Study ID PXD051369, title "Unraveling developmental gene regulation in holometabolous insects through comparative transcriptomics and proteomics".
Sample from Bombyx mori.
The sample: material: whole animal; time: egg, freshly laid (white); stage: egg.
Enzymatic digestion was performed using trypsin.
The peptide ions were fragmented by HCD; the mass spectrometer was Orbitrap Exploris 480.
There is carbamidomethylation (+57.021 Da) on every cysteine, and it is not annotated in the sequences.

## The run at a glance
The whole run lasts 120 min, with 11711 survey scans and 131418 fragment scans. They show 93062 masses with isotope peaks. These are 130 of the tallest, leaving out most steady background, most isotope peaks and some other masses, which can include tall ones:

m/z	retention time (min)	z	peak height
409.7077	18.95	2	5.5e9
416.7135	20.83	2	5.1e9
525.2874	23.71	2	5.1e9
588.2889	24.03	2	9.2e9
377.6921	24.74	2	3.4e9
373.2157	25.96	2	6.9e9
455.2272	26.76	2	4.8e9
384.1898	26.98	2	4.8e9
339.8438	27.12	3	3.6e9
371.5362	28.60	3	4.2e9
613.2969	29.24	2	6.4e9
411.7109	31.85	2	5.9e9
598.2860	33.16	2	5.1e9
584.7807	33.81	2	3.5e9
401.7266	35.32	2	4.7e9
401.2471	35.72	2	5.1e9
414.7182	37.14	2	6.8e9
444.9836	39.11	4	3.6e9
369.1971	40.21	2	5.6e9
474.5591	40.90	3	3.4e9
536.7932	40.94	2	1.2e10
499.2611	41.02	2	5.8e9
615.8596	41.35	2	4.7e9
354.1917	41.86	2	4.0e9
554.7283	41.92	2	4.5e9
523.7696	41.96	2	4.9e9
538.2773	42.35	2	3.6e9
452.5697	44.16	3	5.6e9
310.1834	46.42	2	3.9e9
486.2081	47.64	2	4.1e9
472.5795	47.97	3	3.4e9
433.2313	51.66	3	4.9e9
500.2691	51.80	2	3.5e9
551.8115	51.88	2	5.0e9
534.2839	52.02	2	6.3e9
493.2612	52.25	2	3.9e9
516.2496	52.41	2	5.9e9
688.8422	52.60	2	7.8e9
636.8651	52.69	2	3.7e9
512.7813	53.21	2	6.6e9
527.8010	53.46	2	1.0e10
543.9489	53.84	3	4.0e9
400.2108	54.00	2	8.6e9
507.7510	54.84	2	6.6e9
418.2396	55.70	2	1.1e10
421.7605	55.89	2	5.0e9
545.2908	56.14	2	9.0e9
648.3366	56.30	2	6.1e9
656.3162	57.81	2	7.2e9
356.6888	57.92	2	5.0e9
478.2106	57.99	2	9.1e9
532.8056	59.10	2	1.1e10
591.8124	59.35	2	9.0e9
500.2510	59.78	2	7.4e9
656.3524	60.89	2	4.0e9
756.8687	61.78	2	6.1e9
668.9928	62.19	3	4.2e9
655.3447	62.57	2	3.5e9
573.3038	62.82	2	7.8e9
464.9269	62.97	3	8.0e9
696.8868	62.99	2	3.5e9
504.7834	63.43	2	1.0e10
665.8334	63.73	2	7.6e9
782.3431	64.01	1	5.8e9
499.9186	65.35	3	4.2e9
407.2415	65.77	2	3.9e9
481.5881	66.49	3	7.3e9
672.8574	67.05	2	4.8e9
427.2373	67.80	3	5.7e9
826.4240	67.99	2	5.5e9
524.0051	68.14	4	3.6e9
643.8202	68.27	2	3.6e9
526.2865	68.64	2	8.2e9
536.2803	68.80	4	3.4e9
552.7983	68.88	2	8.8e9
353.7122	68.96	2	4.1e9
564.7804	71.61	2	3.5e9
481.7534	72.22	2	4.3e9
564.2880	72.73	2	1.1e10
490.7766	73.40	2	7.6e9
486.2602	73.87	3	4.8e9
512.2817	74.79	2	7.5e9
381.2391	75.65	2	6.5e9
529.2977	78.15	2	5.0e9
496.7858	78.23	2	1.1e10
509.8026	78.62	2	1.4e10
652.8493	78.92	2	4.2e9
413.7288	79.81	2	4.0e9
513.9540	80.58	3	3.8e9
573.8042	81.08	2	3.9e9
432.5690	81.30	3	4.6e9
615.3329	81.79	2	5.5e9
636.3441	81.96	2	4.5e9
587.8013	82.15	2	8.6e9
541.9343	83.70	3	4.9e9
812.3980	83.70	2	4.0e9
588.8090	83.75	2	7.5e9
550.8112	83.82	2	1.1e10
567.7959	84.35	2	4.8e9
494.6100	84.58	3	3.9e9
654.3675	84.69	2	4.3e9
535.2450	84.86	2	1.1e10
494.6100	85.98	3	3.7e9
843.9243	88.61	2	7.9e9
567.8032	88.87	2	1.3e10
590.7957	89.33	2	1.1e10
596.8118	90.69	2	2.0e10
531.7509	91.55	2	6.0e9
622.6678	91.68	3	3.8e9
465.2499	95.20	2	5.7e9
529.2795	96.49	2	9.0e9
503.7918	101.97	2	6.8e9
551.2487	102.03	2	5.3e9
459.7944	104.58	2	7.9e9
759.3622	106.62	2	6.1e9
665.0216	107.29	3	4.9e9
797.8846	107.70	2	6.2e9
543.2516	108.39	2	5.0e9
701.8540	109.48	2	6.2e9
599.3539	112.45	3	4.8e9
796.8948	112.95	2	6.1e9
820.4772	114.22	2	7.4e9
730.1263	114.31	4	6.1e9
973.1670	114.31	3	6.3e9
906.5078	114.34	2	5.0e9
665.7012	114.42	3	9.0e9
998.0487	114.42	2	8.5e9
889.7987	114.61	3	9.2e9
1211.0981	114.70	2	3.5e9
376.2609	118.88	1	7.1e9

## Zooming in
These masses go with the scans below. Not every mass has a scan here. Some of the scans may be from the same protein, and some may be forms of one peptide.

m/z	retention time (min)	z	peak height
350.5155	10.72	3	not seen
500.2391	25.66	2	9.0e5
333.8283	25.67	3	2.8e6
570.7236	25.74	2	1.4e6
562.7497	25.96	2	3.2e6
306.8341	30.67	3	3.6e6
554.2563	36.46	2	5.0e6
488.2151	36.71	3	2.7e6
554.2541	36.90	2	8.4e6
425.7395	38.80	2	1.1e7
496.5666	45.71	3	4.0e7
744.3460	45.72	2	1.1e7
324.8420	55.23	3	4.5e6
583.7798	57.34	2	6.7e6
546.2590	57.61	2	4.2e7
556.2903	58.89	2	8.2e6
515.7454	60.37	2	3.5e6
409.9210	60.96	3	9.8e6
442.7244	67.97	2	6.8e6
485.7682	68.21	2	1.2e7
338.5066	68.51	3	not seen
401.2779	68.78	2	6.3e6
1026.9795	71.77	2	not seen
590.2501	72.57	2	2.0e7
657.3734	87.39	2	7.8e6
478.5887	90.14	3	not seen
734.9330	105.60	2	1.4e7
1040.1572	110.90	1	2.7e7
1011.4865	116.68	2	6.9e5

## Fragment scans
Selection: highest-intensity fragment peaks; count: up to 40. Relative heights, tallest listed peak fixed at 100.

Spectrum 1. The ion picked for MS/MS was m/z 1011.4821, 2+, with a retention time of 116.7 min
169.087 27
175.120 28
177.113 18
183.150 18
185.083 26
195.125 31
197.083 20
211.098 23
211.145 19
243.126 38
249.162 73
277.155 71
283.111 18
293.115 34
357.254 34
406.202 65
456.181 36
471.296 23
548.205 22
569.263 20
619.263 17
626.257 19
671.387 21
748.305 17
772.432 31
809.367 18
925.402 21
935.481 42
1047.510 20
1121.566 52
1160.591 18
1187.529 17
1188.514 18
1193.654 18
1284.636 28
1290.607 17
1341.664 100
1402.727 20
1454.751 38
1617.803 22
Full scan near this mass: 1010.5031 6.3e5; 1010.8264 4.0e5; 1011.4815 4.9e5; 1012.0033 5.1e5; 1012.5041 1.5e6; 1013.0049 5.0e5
Top hit: unidentified
Some peaks fit a peptide that may have been co-isolated: LYEYLGYWYTEANPLK/2 at m/z 1012.00, with b2+ 277.155, y4+ 471.296, b4+ 569.263, y8+ 935.481, y9+ 1121.566, y13+ 1617.803

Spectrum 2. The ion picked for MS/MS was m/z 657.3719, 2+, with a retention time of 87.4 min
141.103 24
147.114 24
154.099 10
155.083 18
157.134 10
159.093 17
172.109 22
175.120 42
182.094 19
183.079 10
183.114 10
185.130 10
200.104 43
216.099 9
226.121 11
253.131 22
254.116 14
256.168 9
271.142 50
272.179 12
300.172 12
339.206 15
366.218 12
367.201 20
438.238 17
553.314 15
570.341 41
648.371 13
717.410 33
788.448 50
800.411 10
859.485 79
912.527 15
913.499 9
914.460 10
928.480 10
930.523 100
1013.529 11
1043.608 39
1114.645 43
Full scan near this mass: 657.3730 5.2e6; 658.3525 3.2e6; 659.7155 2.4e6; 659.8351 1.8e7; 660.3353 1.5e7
Top hit: QAALAAAFPQGIR
Conf.: 99%
From: Zinc finger CCHC domain-containing protein 10 (101744986, A0A8R2AIV6)
Peaks accounted for:
141.103 24 unknown
147.114 24 unknown
154.099 10 unknown
155.083 18 unknown
157.134 10 AL-CO internal
159.093 17 unknown
172.109 22 a2+
175.120 42 y1+
182.094 19 b2-H2O+
183.079 10 b2-NH3+
183.114 10 unknown
185.130 10 AL internal
200.104 43 b2+
216.099 9 unknown
226.121 11 PQ internal
253.131 22 b3-H2O+
254.116 14 b3-NH3+
256.168 9 AAL internal
271.142 50 b3+
272.179 12 unknown
300.172 12 unknown
339.206 15 unknown
366.218 12 b4-H2O+
367.201 20 b4-NH3+
438.238 17 b5-NH3+
553.314 15 y5-NH3+
570.341 41 y5+
648.371 13 precursor-H2O++
717.410 33 y6+
788.448 50 y7+
800.411 10 unknown
859.485 79 y8+
912.527 15 unknown
913.499 9 y9-NH3+
914.460 10 unknown
928.480 10 unknown
930.523 100 y9+
1013.529 11 unknown
1043.608 39 y10+
1114.645 43 y11+

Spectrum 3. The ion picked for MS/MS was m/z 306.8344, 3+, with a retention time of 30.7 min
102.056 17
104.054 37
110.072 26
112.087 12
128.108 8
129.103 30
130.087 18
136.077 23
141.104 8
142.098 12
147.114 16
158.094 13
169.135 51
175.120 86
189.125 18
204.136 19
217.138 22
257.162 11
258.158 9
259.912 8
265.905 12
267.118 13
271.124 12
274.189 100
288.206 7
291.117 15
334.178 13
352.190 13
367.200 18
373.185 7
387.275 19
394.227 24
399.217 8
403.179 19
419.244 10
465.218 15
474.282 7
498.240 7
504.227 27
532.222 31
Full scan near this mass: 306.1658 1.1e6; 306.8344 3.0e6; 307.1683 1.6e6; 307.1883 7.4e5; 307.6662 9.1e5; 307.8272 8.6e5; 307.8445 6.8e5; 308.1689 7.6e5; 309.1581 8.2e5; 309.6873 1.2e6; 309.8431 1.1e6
Top hit: MRDEIVR
Conf.: 99%
From: SUMO-1 activating enzyme (733026, Q1HPK7)
Peaks accounted for:
102.056 17 E immonium
104.054 37 M immonium
110.072 26 unknown
112.087 12 R-NH3 immonium
128.108 8 unknown
129.103 30 unknown
130.087 18 unknown
136.077 23 unknown
141.104 8 unknown
142.098 12 unknown
147.114 16 unknown
158.094 13 y1-NH3+
169.135 51 unknown
175.120 86 y1+
189.125 18 unknown
204.136 19 unknown
217.138 22 unknown
257.162 11 y2-NH3+
258.158 9 unknown
259.912 8 unknown
265.905 12 unknown
267.118 13 unknown
271.124 12 b2-NH3+
274.189 100 y2+
288.206 7 unknown
291.117 15 unknown
334.178 13 unknown
352.190 13 unknown
367.200 18 unknown
373.185 7 unknown
387.275 19 y3+
394.227 24 y6++
399.217 8 unknown
403.179 19 b3+
419.244 10 unknown
465.218 15 unknown
474.282 7 unknown
498.240 7 unknown
504.227 27 a4+
532.222 31 b4+

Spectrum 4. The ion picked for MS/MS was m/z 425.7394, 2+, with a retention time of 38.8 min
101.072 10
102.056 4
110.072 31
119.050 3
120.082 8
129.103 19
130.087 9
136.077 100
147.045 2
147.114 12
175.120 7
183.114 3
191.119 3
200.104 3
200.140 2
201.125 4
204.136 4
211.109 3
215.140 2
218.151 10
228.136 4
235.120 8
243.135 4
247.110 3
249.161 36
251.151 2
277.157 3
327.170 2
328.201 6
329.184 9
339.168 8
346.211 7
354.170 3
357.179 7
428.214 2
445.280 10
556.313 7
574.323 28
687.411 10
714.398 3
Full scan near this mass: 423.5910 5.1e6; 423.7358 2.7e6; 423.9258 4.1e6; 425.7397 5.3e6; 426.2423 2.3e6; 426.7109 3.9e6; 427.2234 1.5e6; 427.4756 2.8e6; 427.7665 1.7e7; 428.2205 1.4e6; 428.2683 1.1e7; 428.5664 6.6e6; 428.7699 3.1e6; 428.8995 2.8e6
Top hit: YIEVQAK
Conf.: 99%
From: leucine--tRNA ligase (A0A8R2M102)
Peaks accounted for:
101.072 10 Q immonium
102.056 4 E immonium
110.072 31 unknown
119.050 3 unknown
120.082 8 unknown
129.103 19 y1-H2O+
130.087 9 y1-NH3+
136.077 100 Y immonium
147.045 2 unknown
147.114 12 y1+
175.120 7 unknown
183.114 3 unknown
191.119 3 unknown
200.104 3 QA internal
200.140 2 y2-H2O+
201.125 4 y2-NH3+
204.136 4 unknown
211.109 3 unknown
215.140 2 IE-CO internal
218.151 10 y2+
228.136 4 VQ internal
235.120 8 unknown
243.135 4 IE internal
247.110 3 unknown
249.161 36 a2+
251.151 2 unknown
277.157 3 b2+
327.170 2 unknown
328.201 6 y3-H2O+
329.184 9 y3-NH3+
339.168 8 EVQ-H2O internal
346.211 7 y3+
354.170 3 unknown
357.179 7 EVQ internal
428.214 2 EVQA internal
445.280 10 y4+
556.313 7 y5-H2O+
574.323 28 y5+
687.411 10 y6+
714.398 3 unknown

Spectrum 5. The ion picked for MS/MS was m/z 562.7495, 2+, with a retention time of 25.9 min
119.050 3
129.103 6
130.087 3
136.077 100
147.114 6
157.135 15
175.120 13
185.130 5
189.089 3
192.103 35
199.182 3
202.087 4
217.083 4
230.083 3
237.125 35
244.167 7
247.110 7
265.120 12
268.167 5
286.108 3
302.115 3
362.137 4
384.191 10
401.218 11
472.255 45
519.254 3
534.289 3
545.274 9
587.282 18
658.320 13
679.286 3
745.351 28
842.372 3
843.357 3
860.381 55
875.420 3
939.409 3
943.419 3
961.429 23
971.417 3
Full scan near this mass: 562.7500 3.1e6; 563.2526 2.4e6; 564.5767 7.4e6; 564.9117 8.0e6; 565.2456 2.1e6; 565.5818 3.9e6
Top hit: YTDSADAPER
Conf.: 99%
From: leucine--tRNA ligase (A0A8R2M102)
Peaks accounted for:
119.050 3 unknown
129.103 6 unknown
130.087 3 unknown
136.077 100 Y immonium
147.114 6 unknown
157.135 15 unknown
175.120 13 y1+
185.130 5 unknown
189.089 3 TD-CO internal
192.103 35 unknown
199.182 3 unknown
202.087 4 unknown
217.083 4 TD internal
230.083 3 unknown
237.125 35 a2+
244.167 7 unknown
247.110 7 b2-H2O+
265.120 12 b2+
268.167 5 unknown
286.108 3 unknown
302.115 3 unknown
362.137 4 b3-H2O+
384.191 10 y3-NH3+
401.218 11 y3+
472.255 45 y4+
519.254 3 unknown
534.289 3 unknown
545.274 9 unknown
587.282 18 y5+
658.320 13 y6+
679.286 3 unknown
745.351 28 y7+
842.372 3 y8-H2O+
843.357 3 y8-NH3+
860.381 55 y8+
875.420 3 unknown
939.409 3 unknown
943.419 3 y9-H2O+
961.429 23 y9+
971.417 3 unknown

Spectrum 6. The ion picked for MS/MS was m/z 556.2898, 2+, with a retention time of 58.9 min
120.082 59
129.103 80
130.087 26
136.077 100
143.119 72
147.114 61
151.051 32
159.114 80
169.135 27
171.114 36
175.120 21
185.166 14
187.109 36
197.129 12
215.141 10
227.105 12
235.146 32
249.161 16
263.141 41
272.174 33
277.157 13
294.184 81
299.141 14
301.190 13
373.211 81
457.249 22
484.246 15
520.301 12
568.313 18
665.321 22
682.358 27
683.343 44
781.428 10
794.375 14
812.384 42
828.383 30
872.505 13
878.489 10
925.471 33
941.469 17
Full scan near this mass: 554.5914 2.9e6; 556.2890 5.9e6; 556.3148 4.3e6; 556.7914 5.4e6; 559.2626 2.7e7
Top hit: AVIYYEPEK
Conf.: 99%
From: leucine--tRNA ligase (A0A8R2M102)
Peaks accounted for:
120.082 59 unknown
129.103 80 y1-H2O+
130.087 26 y1-NH3+
136.077 100 Y immonium
143.119 72 a2+
147.114 61 y1+
151.051 32 unknown
159.114 80 unknown
169.135 27 unknown
171.114 36 b2+
175.120 21 unknown
185.166 14 unknown
187.109 36 unknown
197.129 12 unknown
215.141 10 unknown
227.105 12 unknown
235.146 32 unknown
249.161 16 unknown
263.141 41 unknown
272.174 33 unknown
277.157 13 unknown
294.184 81 unknown
299.141 14 unknown
301.190 13 unknown
373.211 81 y3+
457.249 22 unknown
484.246 15 y4-H2O+
520.301 12 unknown
568.313 18 unknown
665.321 22 y5+
682.358 27 unknown
683.343 44 unknown
781.428 10 unknown
794.375 14 unknown
812.384 42 unknown
828.383 30 y6+
872.505 13 unknown
878.489 10 unknown
925.471 33 unknown
941.469 17 y7+

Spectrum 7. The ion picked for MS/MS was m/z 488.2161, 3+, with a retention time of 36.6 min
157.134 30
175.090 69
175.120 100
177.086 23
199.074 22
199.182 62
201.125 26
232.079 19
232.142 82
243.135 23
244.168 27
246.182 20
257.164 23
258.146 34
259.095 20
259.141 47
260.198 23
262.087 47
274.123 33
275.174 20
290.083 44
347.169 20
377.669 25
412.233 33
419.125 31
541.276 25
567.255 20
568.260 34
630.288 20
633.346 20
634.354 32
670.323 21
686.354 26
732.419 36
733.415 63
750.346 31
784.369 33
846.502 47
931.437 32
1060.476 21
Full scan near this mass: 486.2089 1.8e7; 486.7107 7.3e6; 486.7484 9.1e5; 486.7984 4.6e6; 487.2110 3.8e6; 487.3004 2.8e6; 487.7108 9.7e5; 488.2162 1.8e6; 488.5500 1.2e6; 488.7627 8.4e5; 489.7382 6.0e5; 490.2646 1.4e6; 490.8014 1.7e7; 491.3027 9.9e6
Top hit: LCEEFNEEHQK
Conf.: 99%
From: phenylalanine--tRNA ligase (FRSA, E0D4V6)
Peaks accounted for:
157.134 30 unknown
175.090 69 unknown
175.120 100 unknown
177.086 23 unknown
199.074 22 unknown
199.182 62 unknown
201.125 26 unknown
232.079 19 unknown
232.142 82 unknown
243.135 23 unknown
244.168 27 unknown
246.182 20 unknown
257.164 23 y2-H2O+
258.146 34 y2-NH3+
259.095 20 unknown
259.141 47 unknown
260.198 23 unknown
262.087 47 unknown
274.123 33 b2+
275.174 20 y2+
290.083 44 unknown
347.169 20 unknown
377.669 25 unknown
412.233 33 y3+
419.125 31 unknown
541.276 25 y4+
567.255 20 unknown
568.260 34 unknown
630.288 20 unknown
633.346 20 unknown
634.354 32 unknown
670.323 21 y5+
686.354 26 unknown
732.419 36 unknown
733.415 63 unknown
750.346 31 unknown
784.369 33 y6+
846.502 47 unknown
931.437 32 y7+
1060.476 21 y8+

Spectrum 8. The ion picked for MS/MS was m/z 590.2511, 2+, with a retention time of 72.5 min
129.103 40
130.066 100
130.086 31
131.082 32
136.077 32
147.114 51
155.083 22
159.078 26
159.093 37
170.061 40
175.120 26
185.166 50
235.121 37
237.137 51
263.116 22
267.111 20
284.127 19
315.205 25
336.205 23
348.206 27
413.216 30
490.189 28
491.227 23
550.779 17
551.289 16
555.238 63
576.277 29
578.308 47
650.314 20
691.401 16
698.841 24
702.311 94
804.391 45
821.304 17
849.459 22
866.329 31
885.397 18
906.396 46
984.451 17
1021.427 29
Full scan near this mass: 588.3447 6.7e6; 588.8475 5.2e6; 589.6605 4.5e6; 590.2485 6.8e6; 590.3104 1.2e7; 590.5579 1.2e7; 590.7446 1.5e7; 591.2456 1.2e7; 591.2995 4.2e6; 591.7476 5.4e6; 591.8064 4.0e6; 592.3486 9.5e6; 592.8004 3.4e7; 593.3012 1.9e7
Top hit: ASDGFFGCYR
Conf.: 99%
From: Mitochondrial carrier homolog (mtch, Q9U8L9)
Peaks accounted for:
129.103 40 unknown
130.066 100 unknown
130.086 31 unknown
131.082 32 a2+
136.077 32 Y immonium
147.114 51 unknown
155.083 22 unknown
159.078 26 b2+
159.093 37 unknown
170.061 40 unknown
175.120 26 y1+
185.166 50 unknown
235.121 37 unknown
237.137 51 unknown
263.116 22 unknown
267.111 20 unknown
284.127 19 unknown
315.205 25 unknown
336.205 23 unknown
348.206 27 unknown
413.216 30 unknown
490.189 28 unknown
491.227 23 unknown
550.779 17 unknown
551.289 16 unknown
555.238 63 y4+
576.277 29 unknown
578.308 47 unknown
650.314 20 unknown
691.401 16 unknown
698.841 24 unknown
702.311 94 y5+
804.391 45 unknown
821.304 17 unknown
849.459 22 unknown
866.329 31 unknown
885.397 18 unknown
906.396 46 y7+
984.451 17 unknown
1021.427 29 y8+

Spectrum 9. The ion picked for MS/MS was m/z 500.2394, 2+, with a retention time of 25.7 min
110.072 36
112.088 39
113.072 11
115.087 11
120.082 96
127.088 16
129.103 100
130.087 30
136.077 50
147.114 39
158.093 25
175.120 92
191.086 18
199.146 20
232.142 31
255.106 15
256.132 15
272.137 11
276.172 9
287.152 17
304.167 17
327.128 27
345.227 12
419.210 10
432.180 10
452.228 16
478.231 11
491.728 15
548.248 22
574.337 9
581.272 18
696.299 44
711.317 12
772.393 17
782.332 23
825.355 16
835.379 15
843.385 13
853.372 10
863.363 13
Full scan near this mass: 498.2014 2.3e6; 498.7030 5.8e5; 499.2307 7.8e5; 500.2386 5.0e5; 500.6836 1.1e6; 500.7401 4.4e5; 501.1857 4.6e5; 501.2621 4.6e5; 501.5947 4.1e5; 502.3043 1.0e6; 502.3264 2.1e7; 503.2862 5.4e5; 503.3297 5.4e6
Top hit: FRDEYNR
Conf.: 99%
From: SUMO-1 activating enzyme (733026, Q1HPK7)
Peaks accounted for:
110.072 36 unknown
112.088 39 R-NH3 immonium
113.072 11 unknown
115.087 11 unknown
120.082 96 F immonium
127.088 16 unknown
129.103 100 unknown
130.087 30 unknown
136.077 50 Y immonium
147.114 39 unknown
158.093 25 y1-NH3+
175.120 92 y1+
191.086 18 unknown
199.146 20 unknown
232.142 31 unknown
255.106 15 unknown
256.132 15 unknown
272.137 11 y2-NH3+
276.172 9 unknown
287.152 17 b2-NH3+
304.167 17 unknown
327.128 27 unknown
345.227 12 unknown
419.210 10 b3+
432.180 10 unknown
452.228 16 y3+
478.231 11 unknown
491.728 15 precursor-NH3++
548.248 22 b4+
574.337 9 unknown
581.272 18 y4+
696.299 44 y5+
711.317 12 b5+
772.393 17 unknown
782.332 23 unknown
825.355 16 b6+
835.379 15 y6-NH3+
843.385 13 unknown
853.372 10 unknown
863.363 13 unknown

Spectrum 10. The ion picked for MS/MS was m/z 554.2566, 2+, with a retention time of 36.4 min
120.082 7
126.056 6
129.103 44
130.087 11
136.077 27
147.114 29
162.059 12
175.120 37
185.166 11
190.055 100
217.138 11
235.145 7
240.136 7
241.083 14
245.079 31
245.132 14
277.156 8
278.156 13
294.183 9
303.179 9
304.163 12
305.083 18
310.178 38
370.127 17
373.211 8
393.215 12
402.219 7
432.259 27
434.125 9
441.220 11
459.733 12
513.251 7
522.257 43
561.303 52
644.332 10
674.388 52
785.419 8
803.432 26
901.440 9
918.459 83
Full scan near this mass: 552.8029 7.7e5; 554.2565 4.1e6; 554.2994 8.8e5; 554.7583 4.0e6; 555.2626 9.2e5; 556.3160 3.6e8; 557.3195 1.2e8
Top hit: [Acetyl]-M[Oxidation]DEIEKER
Conf.: 99%
From: Mitochondrial carrier homolog (mtch, Q9U8L9)
Peaks accounted for:
120.082 7 unknown
126.056 6 unknown
129.103 44 unknown
130.087 11 unknown
136.077 27 unknown
147.114 29 unknown
162.059 12 a1+
175.120 37 y1+
185.166 11 unknown
190.055 100 b1+
217.138 11 unknown
235.145 7 unknown
240.136 7 unknown
241.083 14 b2-CH4SO+
245.079 31 DE internal
245.132 14 unknown
277.156 8 unknown
278.156 13 unknown
294.183 9 unknown
303.179 9 unknown
304.163 12 y2+
305.083 18 b2+
310.178 38 unknown
370.127 17 b3-CH4SO+
373.211 8 unknown
393.215 12 y6-H2O++
402.219 7 y6++
432.259 27 y3+
434.125 9 b3+
441.220 11 unknown
459.733 12 y7++
513.251 7 unknown
522.257 43 precursor-CH4SO++
561.303 52 y4+
644.332 10 unknown
674.388 52 y5+
785.419 8 y6-H2O+
803.432 26 y6+
901.440 9 y7-NH3+
918.459 83 y7+

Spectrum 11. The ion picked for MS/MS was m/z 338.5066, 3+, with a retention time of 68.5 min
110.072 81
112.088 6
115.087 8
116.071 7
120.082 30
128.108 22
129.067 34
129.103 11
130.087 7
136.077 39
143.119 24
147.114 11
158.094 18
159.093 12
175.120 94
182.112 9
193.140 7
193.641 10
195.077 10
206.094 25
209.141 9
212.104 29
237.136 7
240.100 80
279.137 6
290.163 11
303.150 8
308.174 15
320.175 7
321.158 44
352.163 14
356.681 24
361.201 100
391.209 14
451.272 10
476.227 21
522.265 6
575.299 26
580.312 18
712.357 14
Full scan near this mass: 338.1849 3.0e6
Top hit: MGIHVDWR
Conf.: 99%
From: leucine--tRNA ligase (A0A8R2M102)
Peaks accounted for:
110.072 81 H immonium
112.088 6 R-NH3 immonium
115.087 8 unknown
116.071 7 unknown
120.082 30 unknown
128.108 22 unknown
129.067 34 unknown
129.103 11 unknown
130.087 7 unknown
136.077 39 unknown
143.119 24 unknown
147.114 11 unknown
158.094 18 y1-NH3+
159.093 12 W immonium
175.120 94 y1+
182.112 9 unknown
193.140 7 unknown
193.641 10 unknown
195.077 10 unknown
206.094 25 unknown
209.141 9 HV-CO internal
212.104 29 unknown
237.136 7 HV internal
240.100 80 unknown
279.137 6 unknown
290.163 11 unknown
303.150 8 unknown
308.174 15 GIH internal
320.175 7 unknown
321.158 44 unknown
352.163 14 HVD internal
356.681 24 y5++
361.201 100 y2+
391.209 14 unknown
451.272 10 unknown
476.227 21 y3+
522.265 6 unknown
575.299 26 y4+
580.312 18 unknown
712.357 14 y5+

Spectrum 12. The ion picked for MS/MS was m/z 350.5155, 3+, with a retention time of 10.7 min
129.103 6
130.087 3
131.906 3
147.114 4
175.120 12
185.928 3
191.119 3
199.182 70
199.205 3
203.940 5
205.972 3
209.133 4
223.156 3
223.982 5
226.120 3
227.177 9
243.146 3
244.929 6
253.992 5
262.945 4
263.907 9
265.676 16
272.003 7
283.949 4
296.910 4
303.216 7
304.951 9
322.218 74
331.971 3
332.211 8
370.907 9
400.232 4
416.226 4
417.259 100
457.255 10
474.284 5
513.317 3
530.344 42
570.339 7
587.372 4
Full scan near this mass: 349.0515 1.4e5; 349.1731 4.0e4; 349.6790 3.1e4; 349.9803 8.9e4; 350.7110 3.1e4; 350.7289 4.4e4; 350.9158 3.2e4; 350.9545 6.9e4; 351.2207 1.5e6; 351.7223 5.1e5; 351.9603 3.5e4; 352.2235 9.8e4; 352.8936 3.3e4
Top hit: not identified

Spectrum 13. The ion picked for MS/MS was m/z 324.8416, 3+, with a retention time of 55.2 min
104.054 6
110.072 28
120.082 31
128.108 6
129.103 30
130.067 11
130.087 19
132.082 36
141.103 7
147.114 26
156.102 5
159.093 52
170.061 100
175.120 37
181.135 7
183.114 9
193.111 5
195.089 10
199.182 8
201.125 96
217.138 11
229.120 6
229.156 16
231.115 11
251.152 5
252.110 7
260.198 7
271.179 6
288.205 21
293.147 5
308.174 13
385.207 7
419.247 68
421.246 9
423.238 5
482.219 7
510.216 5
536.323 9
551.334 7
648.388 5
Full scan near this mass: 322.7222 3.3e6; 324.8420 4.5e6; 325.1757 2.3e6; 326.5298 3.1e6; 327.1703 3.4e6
Top hit: WQFNHLK
Conf.: 90%
From: leucine--tRNA ligase (A0A8R2M102)
Peaks accounted for:
104.054 6 unknown
110.072 28 H immonium
120.082 31 F immonium
128.108 6 unknown
129.103 30 y1-H2O+
130.067 11 unknown
130.087 19 y1-NH3+
132.082 36 unknown
141.103 7 unknown
147.114 26 y1+
156.102 5 unknown
159.093 52 W immonium
170.061 100 unknown
175.120 37 unknown
181.135 7 unknown
183.114 9 unknown
193.111 5 unknown
195.089 10 unknown
199.182 8 unknown
201.125 96 unknown
217.138 11 unknown
229.120 6 unknown
229.156 16 unknown
231.115 11 unknown
251.152 5 unknown
252.110 7 unknown
260.198 7 y2+
271.179 6 unknown
288.205 21 unknown
293.147 5 unknown
308.174 13 unknown
385.207 7 y6-NH3++
419.247 68 unknown
421.246 9 unknown
423.238 5 unknown
482.219 7 unknown
510.216 5 unknown
536.323 9 unknown
551.334 7 unknown
648.388 5 unknown

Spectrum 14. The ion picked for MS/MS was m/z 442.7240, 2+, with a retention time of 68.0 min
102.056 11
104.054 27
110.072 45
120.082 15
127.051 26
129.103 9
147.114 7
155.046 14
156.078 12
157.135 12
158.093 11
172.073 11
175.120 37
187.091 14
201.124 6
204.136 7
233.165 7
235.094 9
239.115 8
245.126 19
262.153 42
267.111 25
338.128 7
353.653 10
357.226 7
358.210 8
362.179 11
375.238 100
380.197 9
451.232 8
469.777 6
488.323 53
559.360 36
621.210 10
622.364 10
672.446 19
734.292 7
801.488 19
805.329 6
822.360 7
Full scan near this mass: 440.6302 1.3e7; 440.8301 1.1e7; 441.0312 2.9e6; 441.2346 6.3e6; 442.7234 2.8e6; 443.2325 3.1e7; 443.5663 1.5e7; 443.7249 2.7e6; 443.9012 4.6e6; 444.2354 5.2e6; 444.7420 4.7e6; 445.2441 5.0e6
Top hit: MMASFIGK
Conf.: 90%
From: Mitochondrial carrier homolog (mtch, Q9U8L9)
Peaks accounted for:
102.056 11 unknown
104.054 27 M immonium
110.072 45 unknown
120.082 15 F immonium
127.051 26 unknown
129.103 9 y1-H2O+
147.114 7 y1+
155.046 14 unknown
156.078 12 unknown
157.135 12 unknown
158.093 11 unknown
172.073 11 unknown
175.120 37 unknown
187.091 14 unknown
201.124 6 unknown
204.136 7 y2+
233.165 7 unknown
235.094 9 a2+
239.115 8 unknown
245.126 19 unknown
262.153 42 unknown
267.111 25 unknown
338.128 7 unknown
353.653 10 unknown
357.226 7 unknown
358.210 8 unknown
362.179 11 unknown
375.238 100 unknown
380.197 9 unknown
451.232 8 unknown
469.777 6 unknown
488.323 53 unknown
559.360 36 unknown
621.210 10 unknown
622.364 10 y6+
672.446 19 unknown
734.292 7 unknown
801.488 19 unknown
805.329 6 unknown
822.360 7 unknown

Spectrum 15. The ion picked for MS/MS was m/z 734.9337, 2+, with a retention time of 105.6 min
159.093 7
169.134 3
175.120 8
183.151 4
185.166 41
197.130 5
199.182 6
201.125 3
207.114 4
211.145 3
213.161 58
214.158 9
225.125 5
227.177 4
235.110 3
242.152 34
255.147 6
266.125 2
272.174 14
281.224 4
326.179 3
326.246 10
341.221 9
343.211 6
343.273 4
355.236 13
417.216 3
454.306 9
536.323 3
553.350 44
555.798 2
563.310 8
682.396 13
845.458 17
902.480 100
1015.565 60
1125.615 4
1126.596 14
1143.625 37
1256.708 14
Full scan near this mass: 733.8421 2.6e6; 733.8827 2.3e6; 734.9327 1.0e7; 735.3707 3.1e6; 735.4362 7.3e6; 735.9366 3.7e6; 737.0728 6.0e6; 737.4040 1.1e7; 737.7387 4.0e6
Top hit: VLIQLGYEPLAPR
Conf.: 99%
From: Mitochondrial carrier homolog (mtch, Q9U8L9)
Peaks accounted for:
159.093 7 unknown
169.134 3 unknown
175.120 8 y1+
183.151 4 PL-CO internal
185.166 41 a2+
197.130 5 unknown
199.182 6 LI-CO internal
201.125 3 unknown
207.114 4 unknown
211.145 3 PL internal
213.161 58 b2+
214.158 9 IQ-CO internal
225.125 5 unknown
227.177 4 LI internal
235.110 3 unknown
242.152 34 IQ internal
255.147 6 y2-NH3+
266.125 2 unknown
272.174 14 y2+
281.224 4 unknown
326.179 3 unknown
326.246 10 b3+
341.221 9 unknown
343.211 6 y3+
343.273 4 unknown
355.236 13 LIQ internal
417.216 3 unknown
454.306 9 b4+
536.323 3 y5-NH3+
553.350 44 y5+
555.798 2 unknown
563.310 8 y10-H2O++
682.396 13 y6+
845.458 17 y7+
902.480 100 y8+
1015.565 60 y9+
1125.615 4 y10-H2O+
1126.596 14 y10-NH3+
1143.625 37 y10+
1256.708 14 y11+

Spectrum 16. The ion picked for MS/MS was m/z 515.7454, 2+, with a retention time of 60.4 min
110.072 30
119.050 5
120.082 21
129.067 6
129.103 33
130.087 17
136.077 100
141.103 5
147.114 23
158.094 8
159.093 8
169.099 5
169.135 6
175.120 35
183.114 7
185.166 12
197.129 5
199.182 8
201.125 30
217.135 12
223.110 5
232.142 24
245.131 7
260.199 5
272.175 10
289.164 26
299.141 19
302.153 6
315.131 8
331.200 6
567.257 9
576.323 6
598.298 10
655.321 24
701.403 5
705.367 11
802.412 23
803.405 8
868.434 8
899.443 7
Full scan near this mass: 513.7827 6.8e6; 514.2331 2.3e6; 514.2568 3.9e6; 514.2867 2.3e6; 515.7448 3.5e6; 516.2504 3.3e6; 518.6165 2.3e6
Top hit: MPFGPGPDGR
Conf.: 99%
From: EN protein binding/engrailed nuclear homeoprotein-regulated protein (692810, Q2F6A2)
Peaks accounted for:
110.072 30 unknown
119.050 5 unknown
120.082 21 F immonium
129.067 6 unknown
129.103 33 unknown
130.087 17 unknown
136.077 100 unknown
141.103 5 unknown
147.114 23 unknown
158.094 8 y1-NH3+
159.093 8 unknown
169.099 5 unknown
169.135 6 unknown
175.120 35 y1+
183.114 7 unknown
185.166 12 unknown
197.129 5 unknown
199.182 8 unknown
201.125 30 unknown
217.135 12 unknown
223.110 5 unknown
232.142 24 y2+
245.131 7 unknown
260.199 5 unknown
272.175 10 unknown
289.164 26 unknown
299.141 19 unknown
302.153 6 PFG internal
315.131 8 unknown
331.200 6 unknown
567.257 9 unknown
576.323 6 unknown
598.298 10 y6+
655.321 24 y7+
701.403 5 unknown
705.367 11 unknown
802.412 23 unknown
803.405 8 unknown
868.434 8 unknown
899.443 7 y9+

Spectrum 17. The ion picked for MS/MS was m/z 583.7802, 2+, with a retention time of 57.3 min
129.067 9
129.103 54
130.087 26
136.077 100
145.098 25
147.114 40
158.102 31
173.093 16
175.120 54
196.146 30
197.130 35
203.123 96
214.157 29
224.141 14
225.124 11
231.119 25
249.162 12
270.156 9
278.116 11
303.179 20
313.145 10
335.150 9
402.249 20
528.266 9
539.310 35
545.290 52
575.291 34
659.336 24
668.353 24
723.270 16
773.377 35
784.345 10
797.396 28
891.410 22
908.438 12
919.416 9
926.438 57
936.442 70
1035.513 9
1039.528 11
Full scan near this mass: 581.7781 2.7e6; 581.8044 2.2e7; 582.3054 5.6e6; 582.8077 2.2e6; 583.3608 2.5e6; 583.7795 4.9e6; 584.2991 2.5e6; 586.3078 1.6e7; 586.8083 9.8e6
Top hit: MVYNNPICR
Conf.: 99%
From: phenylalanine--tRNA ligase (FRSA, E0D4V6)
Peaks accounted for:
129.067 9 unknown
129.103 54 unknown
130.087 26 unknown
136.077 100 Y immonium
145.098 25 unknown
147.114 40 unknown
158.102 31 unknown
173.093 16 unknown
175.120 54 y1+
196.146 30 unknown
197.130 35 unknown
203.123 96 a2+
214.157 29 unknown
224.141 14 unknown
225.124 11 unknown
231.119 25 b2+
249.162 12 unknown
270.156 9 unknown
278.116 11 YN internal
303.179 20 unknown
313.145 10 unknown
335.150 9 y2+
402.249 20 unknown
528.266 9 y4-NH3+
539.310 35 unknown
545.290 52 y4+
575.291 34 unknown
659.336 24 y5+
668.353 24 unknown
723.270 16 unknown
773.377 35 y6+
784.345 10 unknown
797.396 28 unknown
891.410 22 unknown
908.438 12 unknown
919.416 9 y7-NH3+
926.438 57 unknown
936.442 70 y7+
1035.513 9 y8+
1039.528 11 unknown

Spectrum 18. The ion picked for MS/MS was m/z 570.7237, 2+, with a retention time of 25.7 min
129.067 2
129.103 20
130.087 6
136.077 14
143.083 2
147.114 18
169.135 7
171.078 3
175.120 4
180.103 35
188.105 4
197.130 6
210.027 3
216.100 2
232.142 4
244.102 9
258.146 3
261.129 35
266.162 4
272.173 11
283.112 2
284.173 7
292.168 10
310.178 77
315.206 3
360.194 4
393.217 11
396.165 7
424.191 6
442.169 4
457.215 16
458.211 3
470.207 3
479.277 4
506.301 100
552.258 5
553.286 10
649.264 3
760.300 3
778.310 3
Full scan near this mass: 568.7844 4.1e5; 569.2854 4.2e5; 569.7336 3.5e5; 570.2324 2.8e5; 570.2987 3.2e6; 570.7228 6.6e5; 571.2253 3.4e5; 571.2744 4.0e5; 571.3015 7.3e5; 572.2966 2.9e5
Top hit: not identified

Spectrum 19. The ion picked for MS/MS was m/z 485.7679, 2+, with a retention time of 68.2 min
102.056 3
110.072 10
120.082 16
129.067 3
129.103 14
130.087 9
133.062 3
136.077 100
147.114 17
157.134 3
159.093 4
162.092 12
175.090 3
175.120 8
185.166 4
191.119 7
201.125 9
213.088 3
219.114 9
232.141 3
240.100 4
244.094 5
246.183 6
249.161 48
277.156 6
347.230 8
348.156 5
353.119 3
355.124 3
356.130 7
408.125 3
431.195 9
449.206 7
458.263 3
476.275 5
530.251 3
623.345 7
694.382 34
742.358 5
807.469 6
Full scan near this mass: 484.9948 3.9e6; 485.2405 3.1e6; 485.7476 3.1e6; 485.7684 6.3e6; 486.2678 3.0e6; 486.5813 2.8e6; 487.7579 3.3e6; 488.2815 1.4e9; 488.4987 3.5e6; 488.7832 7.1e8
Top hit: YIAFETVK
Conf.: 99%
From: leucine--tRNA ligase (A0A8R2M102)
Peaks accounted for:
102.056 3 E immonium
110.072 10 unknown
120.082 16 F immonium
129.067 3 unknown
129.103 14 y1-H2O+
130.087 9 y1-NH3+
133.062 3 unknown
136.077 100 Y immonium
147.114 17 y1+
157.134 3 unknown
159.093 4 unknown
162.092 12 unknown
175.090 3 unknown
175.120 8 unknown
185.166 4 unknown
191.119 7 AF-CO internal
201.125 9 TV internal
213.088 3 unknown
219.114 9 AF internal
232.141 3 unknown
240.100 4 unknown
244.094 5 unknown
246.183 6 y2+
249.161 48 a2+
277.156 6 b2+
347.230 8 y3+
348.156 5 AFE internal
353.119 3 unknown
355.124 3 unknown
356.130 7 unknown
408.125 3 unknown
431.195 9 unknown
449.206 7 AFET internal
458.263 3 y4-H2O+
476.275 5 y4+
530.251 3 unknown
623.345 7 y5+
694.382 34 y6+
742.358 5 unknown
807.469 6 y7+

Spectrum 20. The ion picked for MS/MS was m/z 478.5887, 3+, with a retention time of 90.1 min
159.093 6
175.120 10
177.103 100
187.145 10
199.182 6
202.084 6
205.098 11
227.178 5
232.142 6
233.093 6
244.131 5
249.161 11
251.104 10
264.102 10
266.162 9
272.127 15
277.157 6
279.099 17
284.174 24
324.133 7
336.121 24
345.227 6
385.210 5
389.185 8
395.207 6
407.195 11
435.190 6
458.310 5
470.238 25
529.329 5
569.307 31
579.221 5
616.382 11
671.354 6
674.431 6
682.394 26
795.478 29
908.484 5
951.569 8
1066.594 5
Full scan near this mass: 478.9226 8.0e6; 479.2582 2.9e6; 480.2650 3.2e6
Top hit: GFYDGVLLVGEHK
Conf.: 99%
From: leucine--tRNA ligase (A0A8R2M102)
Peaks accounted for:
159.093 6 unknown
175.120 10 unknown
177.103 100 a2+
187.145 10 unknown
199.182 6 LL-CO internal
202.084 6 unknown
205.098 11 b2+
227.178 5 LL internal
232.142 6 unknown
233.093 6 unknown
244.131 5 unknown
249.161 11 unknown
251.104 10 YD-CO internal
264.102 10 unknown
266.162 9 y2-H2O+
272.127 15 DGV internal
277.157 6 unknown
279.099 17 YD internal
284.174 24 y2+
324.133 7 GEH internal
336.121 24 YDG internal
345.227 6 unknown
385.210 5 DGVL internal
389.185 8 unknown
395.207 6 y3-H2O+
407.195 11 unknown
435.190 6 YDGV internal
458.310 5 unknown
470.238 25 y4+
529.329 5 unknown
569.307 31 y5+
579.221 5 unknown
616.382 11 unknown
671.354 6 unknown
674.431 6 unknown
682.394 26 y6+
795.478 29 y7+
908.484 5 unknown
951.569 8 y9+
1066.594 5 y10+

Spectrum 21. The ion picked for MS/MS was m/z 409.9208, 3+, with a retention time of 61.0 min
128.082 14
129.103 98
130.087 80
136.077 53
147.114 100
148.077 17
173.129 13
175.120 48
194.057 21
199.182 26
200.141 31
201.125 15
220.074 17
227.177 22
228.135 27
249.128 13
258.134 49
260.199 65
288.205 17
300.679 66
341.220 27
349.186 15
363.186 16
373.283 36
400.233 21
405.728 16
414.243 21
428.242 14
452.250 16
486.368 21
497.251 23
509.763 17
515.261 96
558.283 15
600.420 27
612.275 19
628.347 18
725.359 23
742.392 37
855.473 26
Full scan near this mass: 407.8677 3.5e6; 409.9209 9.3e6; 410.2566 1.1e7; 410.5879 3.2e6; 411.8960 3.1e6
Top hit: RKDDINLLLK
Conf.: 99%
From: SUMO-1 activating enzyme (733026, Q1HPK7)
Peaks accounted for:
128.082 14 unknown
129.103 98 y1-H2O+
130.087 80 y1-NH3+
136.077 53 unknown
147.114 100 y1+
148.077 17 unknown
173.129 13 unknown
175.120 48 unknown
194.057 21 unknown
199.182 26 LL-CO internal
200.141 31 IN-CO internal
201.125 15 unknown
220.074 17 unknown
227.177 22 LL internal
228.135 27 IN internal
249.128 13 b4-H2O++
258.134 49 b4++
260.199 65 y2+
288.205 17 unknown
300.679 66 unknown
341.220 27 INL internal
349.186 15 unknown
363.186 16 b6-NH3++
373.283 36 y3+
400.233 21 b3+
405.728 16 unknown
414.243 21 unknown
428.242 14 b7++
452.250 16 unknown
486.368 21 y4+
497.251 23 b4-H2O+
509.763 17 unknown
515.261 96 b4+
558.283 15 unknown
600.420 27 unknown
612.275 19 unknown
628.347 18 b5+
725.359 23 b6-NH3+
742.392 37 b6+
855.473 26 b7+

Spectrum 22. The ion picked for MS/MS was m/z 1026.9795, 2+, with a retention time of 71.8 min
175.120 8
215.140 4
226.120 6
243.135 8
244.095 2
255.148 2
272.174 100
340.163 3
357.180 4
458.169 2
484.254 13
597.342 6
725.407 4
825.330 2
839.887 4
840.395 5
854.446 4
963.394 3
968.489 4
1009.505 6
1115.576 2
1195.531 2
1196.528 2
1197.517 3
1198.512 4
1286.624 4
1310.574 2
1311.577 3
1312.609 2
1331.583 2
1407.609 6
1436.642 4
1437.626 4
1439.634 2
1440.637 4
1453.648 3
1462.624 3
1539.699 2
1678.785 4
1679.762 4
Top hit: VGNNEVELSEAEAEQYDR at M+1
Conf.: 55%
Other contenders: NWPIEEDGVDRIHMADR (confidence 10%)
From: SUMO-1 activating enzyme (733026, Q1HPK7), if the peptide is right
Peaks accounted for under the best match:
175.120 8 y1+
215.140 4 unknown
226.120 6 unknown
243.135 8 unknown
244.095 2 unknown
255.148 2 unknown
272.174 100 unknown
340.163 3 unknown
357.180 4 unknown
458.169 2 unknown
484.254 13 unknown
597.342 6 unknown
725.407 4 unknown
825.330 2 unknown
839.887 4 unknown
840.395 5 unknown
854.446 4 unknown
963.394 3 unknown
968.489 4 unknown
1009.505 6 unknown
1115.576 2 unknown
1195.531 2 unknown
1196.528 2 unknown
1197.517 3 y10+
1198.512 4 y10+ isotope
1286.624 4 unknown
1310.574 2 y11+
1311.577 3 y11+ isotope
1312.609 2 unknown
1331.583 2 unknown
1407.609 6 unknown
1436.642 4 unknown
1437.626 4 unknown
1439.634 2 y12+
1440.637 4 y12+ isotope
1453.648 3 b14-H2O+
1462.624 3 unknown
1539.699 2 unknown
1678.785 4 unknown
1679.762 4 unknown

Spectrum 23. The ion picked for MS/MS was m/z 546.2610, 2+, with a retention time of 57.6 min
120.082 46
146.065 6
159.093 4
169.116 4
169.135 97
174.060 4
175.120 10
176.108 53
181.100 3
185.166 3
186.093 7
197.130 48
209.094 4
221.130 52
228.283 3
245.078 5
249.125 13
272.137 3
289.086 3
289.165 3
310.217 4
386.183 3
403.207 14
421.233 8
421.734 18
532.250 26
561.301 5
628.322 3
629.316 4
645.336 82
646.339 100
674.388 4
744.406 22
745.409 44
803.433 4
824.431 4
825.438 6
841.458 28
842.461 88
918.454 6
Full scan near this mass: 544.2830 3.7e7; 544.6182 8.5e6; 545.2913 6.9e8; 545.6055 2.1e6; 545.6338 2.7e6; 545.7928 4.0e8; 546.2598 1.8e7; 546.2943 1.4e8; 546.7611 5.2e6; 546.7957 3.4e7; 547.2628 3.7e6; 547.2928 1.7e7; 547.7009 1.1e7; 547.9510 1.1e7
Compared with scan 10, this peptide measures about 15.99 Da lighter. Shared peaks include that scan's y1+, y4+, y5+, y6+ and y7+. Shifted by that mass: scan 10's b1+ to 174.060, b2+ to 289.086.
Top hit: [Acetyl]-MDEIEKER
Conf.: 90%
From: Mitochondrial carrier homolog (mtch, Q9U8L9)
Peaks accounted for:
120.082 46 unknown
146.065 6 a1+
159.093 4 unknown
169.116 4 unknown
169.135 97 unknown
174.060 4 b1+
175.120 10 y1+
176.108 53 unknown
181.100 3 unknown
185.166 3 unknown
186.093 7 unknown
197.130 48 unknown
209.094 4 unknown
221.130 52 unknown
228.283 3 unknown
245.078 5 unknown
249.125 13 unknown
272.137 3 unknown
289.086 3 b2+
289.165 3 unknown
310.217 4 unknown
386.183 3 unknown
403.207 14 unknown
421.233 8 unknown
421.734 18 unknown
532.250 26 unknown
561.301 5 y4+
628.322 3 unknown
629.316 4 unknown
645.336 82 unknown
646.339 100 unknown
674.388 4 y5+
744.406 22 unknown
745.409 44 unknown
803.433 4 y6+
824.431 4 unknown
825.438 6 unknown
841.458 28 unknown
842.461 88 unknown
918.454 6 y7+
Another precursor seems to contribute: FTPVLENNR/2 at m/z 545.29, with b2+ 249.125, y2+ 289.165, y3+ 403.207, y4+ 532.250, y5+ 645.336, y6+ 744.406, y7+ 841.458

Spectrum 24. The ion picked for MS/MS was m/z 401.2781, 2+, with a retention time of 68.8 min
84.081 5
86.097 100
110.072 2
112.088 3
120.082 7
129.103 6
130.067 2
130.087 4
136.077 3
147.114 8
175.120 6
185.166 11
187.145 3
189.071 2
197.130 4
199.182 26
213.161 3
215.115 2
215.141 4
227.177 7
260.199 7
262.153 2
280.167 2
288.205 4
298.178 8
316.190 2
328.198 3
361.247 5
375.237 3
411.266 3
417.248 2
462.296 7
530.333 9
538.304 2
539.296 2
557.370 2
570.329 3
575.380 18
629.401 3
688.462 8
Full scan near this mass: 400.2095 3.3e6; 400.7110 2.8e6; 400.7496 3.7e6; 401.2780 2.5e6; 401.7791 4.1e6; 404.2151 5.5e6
Top hit: IILTTLK
Conf.: 95%
From: leucine--tRNA ligase (A0A8R2M102)
Peaks accounted for:
84.081 5 K-NH3 immonium
86.097 100 L/I immonium
110.072 2 unknown
112.088 3 unknown
120.082 7 unknown
129.103 6 y1-H2O+
130.067 2 unknown
130.087 4 y1-NH3+
136.077 3 unknown
147.114 8 y1+
175.120 6 unknown
185.166 11 unknown
187.145 3 LT-CO internal
189.071 2 unknown
197.130 4 LT-H2O internal
199.182 26 a2+
213.161 3 unknown
215.115 2 unknown
215.141 4 LT internal
227.177 7 b2+
260.199 7 y2+
262.153 2 unknown
280.167 2 unknown
288.205 4 unknown
298.178 8 LTT-H2O internal
316.190 2 LTT internal
328.198 3 unknown
361.247 5 y3+
375.237 3 unknown
411.266 3 unknown
417.248 2 unknown
462.296 7 y4+
530.333 9 unknown
538.304 2 unknown
539.296 2 unknown
557.370 2 y5-H2O+
570.329 3 unknown
575.380 18 y5+
629.401 3 unknown
688.462 8 y6+

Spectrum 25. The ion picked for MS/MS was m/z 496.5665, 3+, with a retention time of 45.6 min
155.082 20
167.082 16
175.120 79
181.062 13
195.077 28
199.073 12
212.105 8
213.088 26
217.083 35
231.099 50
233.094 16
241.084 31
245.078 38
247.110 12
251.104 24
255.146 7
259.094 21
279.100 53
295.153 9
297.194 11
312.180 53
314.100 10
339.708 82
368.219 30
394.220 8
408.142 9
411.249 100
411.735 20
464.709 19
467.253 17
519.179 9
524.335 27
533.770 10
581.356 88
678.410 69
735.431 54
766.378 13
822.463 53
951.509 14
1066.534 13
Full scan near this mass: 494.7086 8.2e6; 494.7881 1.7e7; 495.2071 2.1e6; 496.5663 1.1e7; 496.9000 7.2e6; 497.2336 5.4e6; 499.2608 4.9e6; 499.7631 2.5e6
Top hit: EEYDESGPGIVHR
Conf.: 99%
From: Actin, muscle-type A1 (P07836)
Peaks accounted for:
155.082 20 GP internal
167.082 16 unknown
175.120 79 y1+
181.062 13 unknown
195.077 28 unknown
199.073 12 ES-H2O internal
212.105 8 GPG internal
213.088 26 unknown
217.083 35 ES internal
231.099 50 a2+
233.094 16 unknown
241.084 31 b2-H2O+
245.078 38 DE internal
247.110 12 unknown
251.104 24 YD-CO internal
255.146 7 unknown
259.094 21 b2+
279.100 53 YD internal
295.153 9 y2-NH3+
297.194 11 unknown
312.180 53 y2+
314.100 10 unknown
339.708 82 y6++
368.219 30 y7++
394.220 8 y3-NH3+
408.142 9 EYD internal
411.249 100 y3+
411.735 20 y8++
464.709 19 unknown
467.253 17 y9-H2O++
519.179 9 b4-H2O+
524.335 27 y4+
533.770 10 y10++
581.356 88 y5+
678.410 69 y6+
735.431 54 y7+
766.378 13 unknown
822.463 53 y8+
951.509 14 y9+
1066.534 13 y10+

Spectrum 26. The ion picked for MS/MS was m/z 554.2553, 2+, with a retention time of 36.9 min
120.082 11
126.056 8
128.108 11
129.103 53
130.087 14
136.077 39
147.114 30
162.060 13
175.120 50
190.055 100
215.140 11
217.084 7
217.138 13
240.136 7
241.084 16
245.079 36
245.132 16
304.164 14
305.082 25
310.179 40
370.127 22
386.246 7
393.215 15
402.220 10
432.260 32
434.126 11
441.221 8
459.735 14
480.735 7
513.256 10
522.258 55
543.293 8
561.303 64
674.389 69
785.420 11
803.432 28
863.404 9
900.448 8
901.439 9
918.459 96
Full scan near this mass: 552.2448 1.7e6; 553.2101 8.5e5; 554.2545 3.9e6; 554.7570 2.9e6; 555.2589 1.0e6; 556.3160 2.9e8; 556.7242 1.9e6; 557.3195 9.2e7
The same precursor as scan 10 and at about the same time. Recurring here: scan 10's y2+, y3+, y4+, y5+, y6+, y6++, y7+ and y7++.
Top hit: [Acetyl]-M[Oxidation]DEIEKER
Conf.: 99%
From: Mitochondrial carrier homolog (mtch, Q9U8L9)
Peaks accounted for:
120.082 11 unknown
126.056 8 unknown
128.108 11 unknown
129.103 53 unknown
130.087 14 unknown
136.077 39 unknown
147.114 30 unknown
162.060 13 a1+
175.120 50 y1+
190.055 100 b1+
215.140 11 unknown
217.084 7 DE-CO internal
217.138 13 unknown
240.136 7 unknown
241.084 16 b2-CH4SO+
245.079 36 DE internal
245.132 16 unknown
304.164 14 y2+
305.082 25 b2+
310.179 40 unknown
370.127 22 b3-CH4SO+
386.246 7 unknown
393.215 15 y6-H2O++
402.220 10 y6++
432.260 32 y3+
434.126 11 b3+
441.221 8 unknown
459.735 14 y7++
480.735 7 unknown
513.256 10 unknown
522.258 55 precursor-CH4SO++
543.293 8 y4-H2O+
561.303 64 y4+
674.389 69 y5+
785.420 11 y6-H2O+
803.432 28 y6+
863.404 9 unknown
900.448 8 y7-H2O+
901.439 9 y7-NH3+
918.459 96 y7+

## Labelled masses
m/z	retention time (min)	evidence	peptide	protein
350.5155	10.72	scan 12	unassigned	-
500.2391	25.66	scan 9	FRDEYNR	SUMO-1 activating enzyme (Q1HPK7)
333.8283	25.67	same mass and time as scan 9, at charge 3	FRDEYNR	SUMO-1 activating enzyme (Q1HPK7)
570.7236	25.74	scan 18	unassigned	-
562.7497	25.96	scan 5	YTDSADAPER	leucine--tRNA ligase (A0A8R2M102)
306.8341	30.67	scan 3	MRDEIVR	SUMO-1 activating enzyme (Q1HPK7)
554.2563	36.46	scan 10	[Acetyl]-M[Oxidation]DEIEKER	mtch
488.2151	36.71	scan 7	LCEEFNEEHQK	FRSA
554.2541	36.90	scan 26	[Acetyl]-M[Oxidation]DEIEKER	mtch
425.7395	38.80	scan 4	YIEVQAK	leucine--tRNA ligase (A0A8R2M102)
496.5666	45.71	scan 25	EEYDESGPGIVHR	Actin, muscle-type A1 (P07836)
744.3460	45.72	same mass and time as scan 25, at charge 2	EEYDESGPGIVHR	Actin, muscle-type A1 (P07836)
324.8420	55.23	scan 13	WQFNHLK	leucine--tRNA ligase (A0A8R2M102)
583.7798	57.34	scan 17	MVYNNPICR	FRSA
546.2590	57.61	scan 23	[Acetyl]-MDEIEKER	mtch
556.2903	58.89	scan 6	AVIYYEPEK	leucine--tRNA ligase (A0A8R2M102)
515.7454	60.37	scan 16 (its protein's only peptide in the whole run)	MPFGPGPDGR	EN protein binding/engrailed nuclear homeoprotein-regulated protein (Q2F6A2) (rests on one peptide)
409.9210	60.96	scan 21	RKDDINLLLK	SUMO-1 activating enzyme (Q1HPK7)
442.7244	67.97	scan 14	MMASFIGK	mtch
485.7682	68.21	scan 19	YIAFETVK	leucine--tRNA ligase (A0A8R2M102)
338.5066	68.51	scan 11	MGIHVDWR	leucine--tRNA ligase (A0A8R2M102)
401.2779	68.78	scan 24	IILTTLK	leucine--tRNA ligase (A0A8R2M102)
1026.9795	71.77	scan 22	VGNNEVELSEAEAEQYDR at M+1 (uncertain)	SUMO-1 activating enzyme (Q1HPK7), if the peptide is right
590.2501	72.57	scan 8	ASDGFFGCYR	mtch
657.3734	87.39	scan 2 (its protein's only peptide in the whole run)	QAALAAAFPQGIR	Zinc finger CCHC domain-containing protein 10 (A0A8R2AIV6) (rests on one peptide)
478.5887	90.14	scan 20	GFYDGVLLVGEHK	leucine--tRNA ligase (A0A8R2M102)
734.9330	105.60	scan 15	VLIQLGYEPLAPR	mtch
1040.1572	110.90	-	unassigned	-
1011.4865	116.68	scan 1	unassigned	-

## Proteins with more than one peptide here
- Scans 3, 9 and 21: 3 peptides of SUMO-1 activating enzyme (733026, Q1HPK7). These scans cover residues 243-249 and 256-272 of its 339 residues. Scan 22 may belong here too.
- Scans 4, 5, 6, 11, 13, 19, 20 and 24: 8 peptides of leucine--tRNA ligase (A0A8R2M102). These scans cover residues 190-197, 215-221, 308-315, 466-478, 499-507, 847-853, 947-953 and 1035-1044 of its 1174 residues.
- Scans 7 and 17: 2 peptides of phenylalanine--tRNA ligase (FRSA, E0D4V6). These scans cover residues 22-32 and 480-488 of its 491 residues.
- Scans 8, 10, 14, 15, 23 and 26: 4 peptides of Mitochondrial carrier homolog (mtch, Q9U8L9). These scans cover residues 1-8, 30-42, 67-76 and 151-158 of its 295 residues.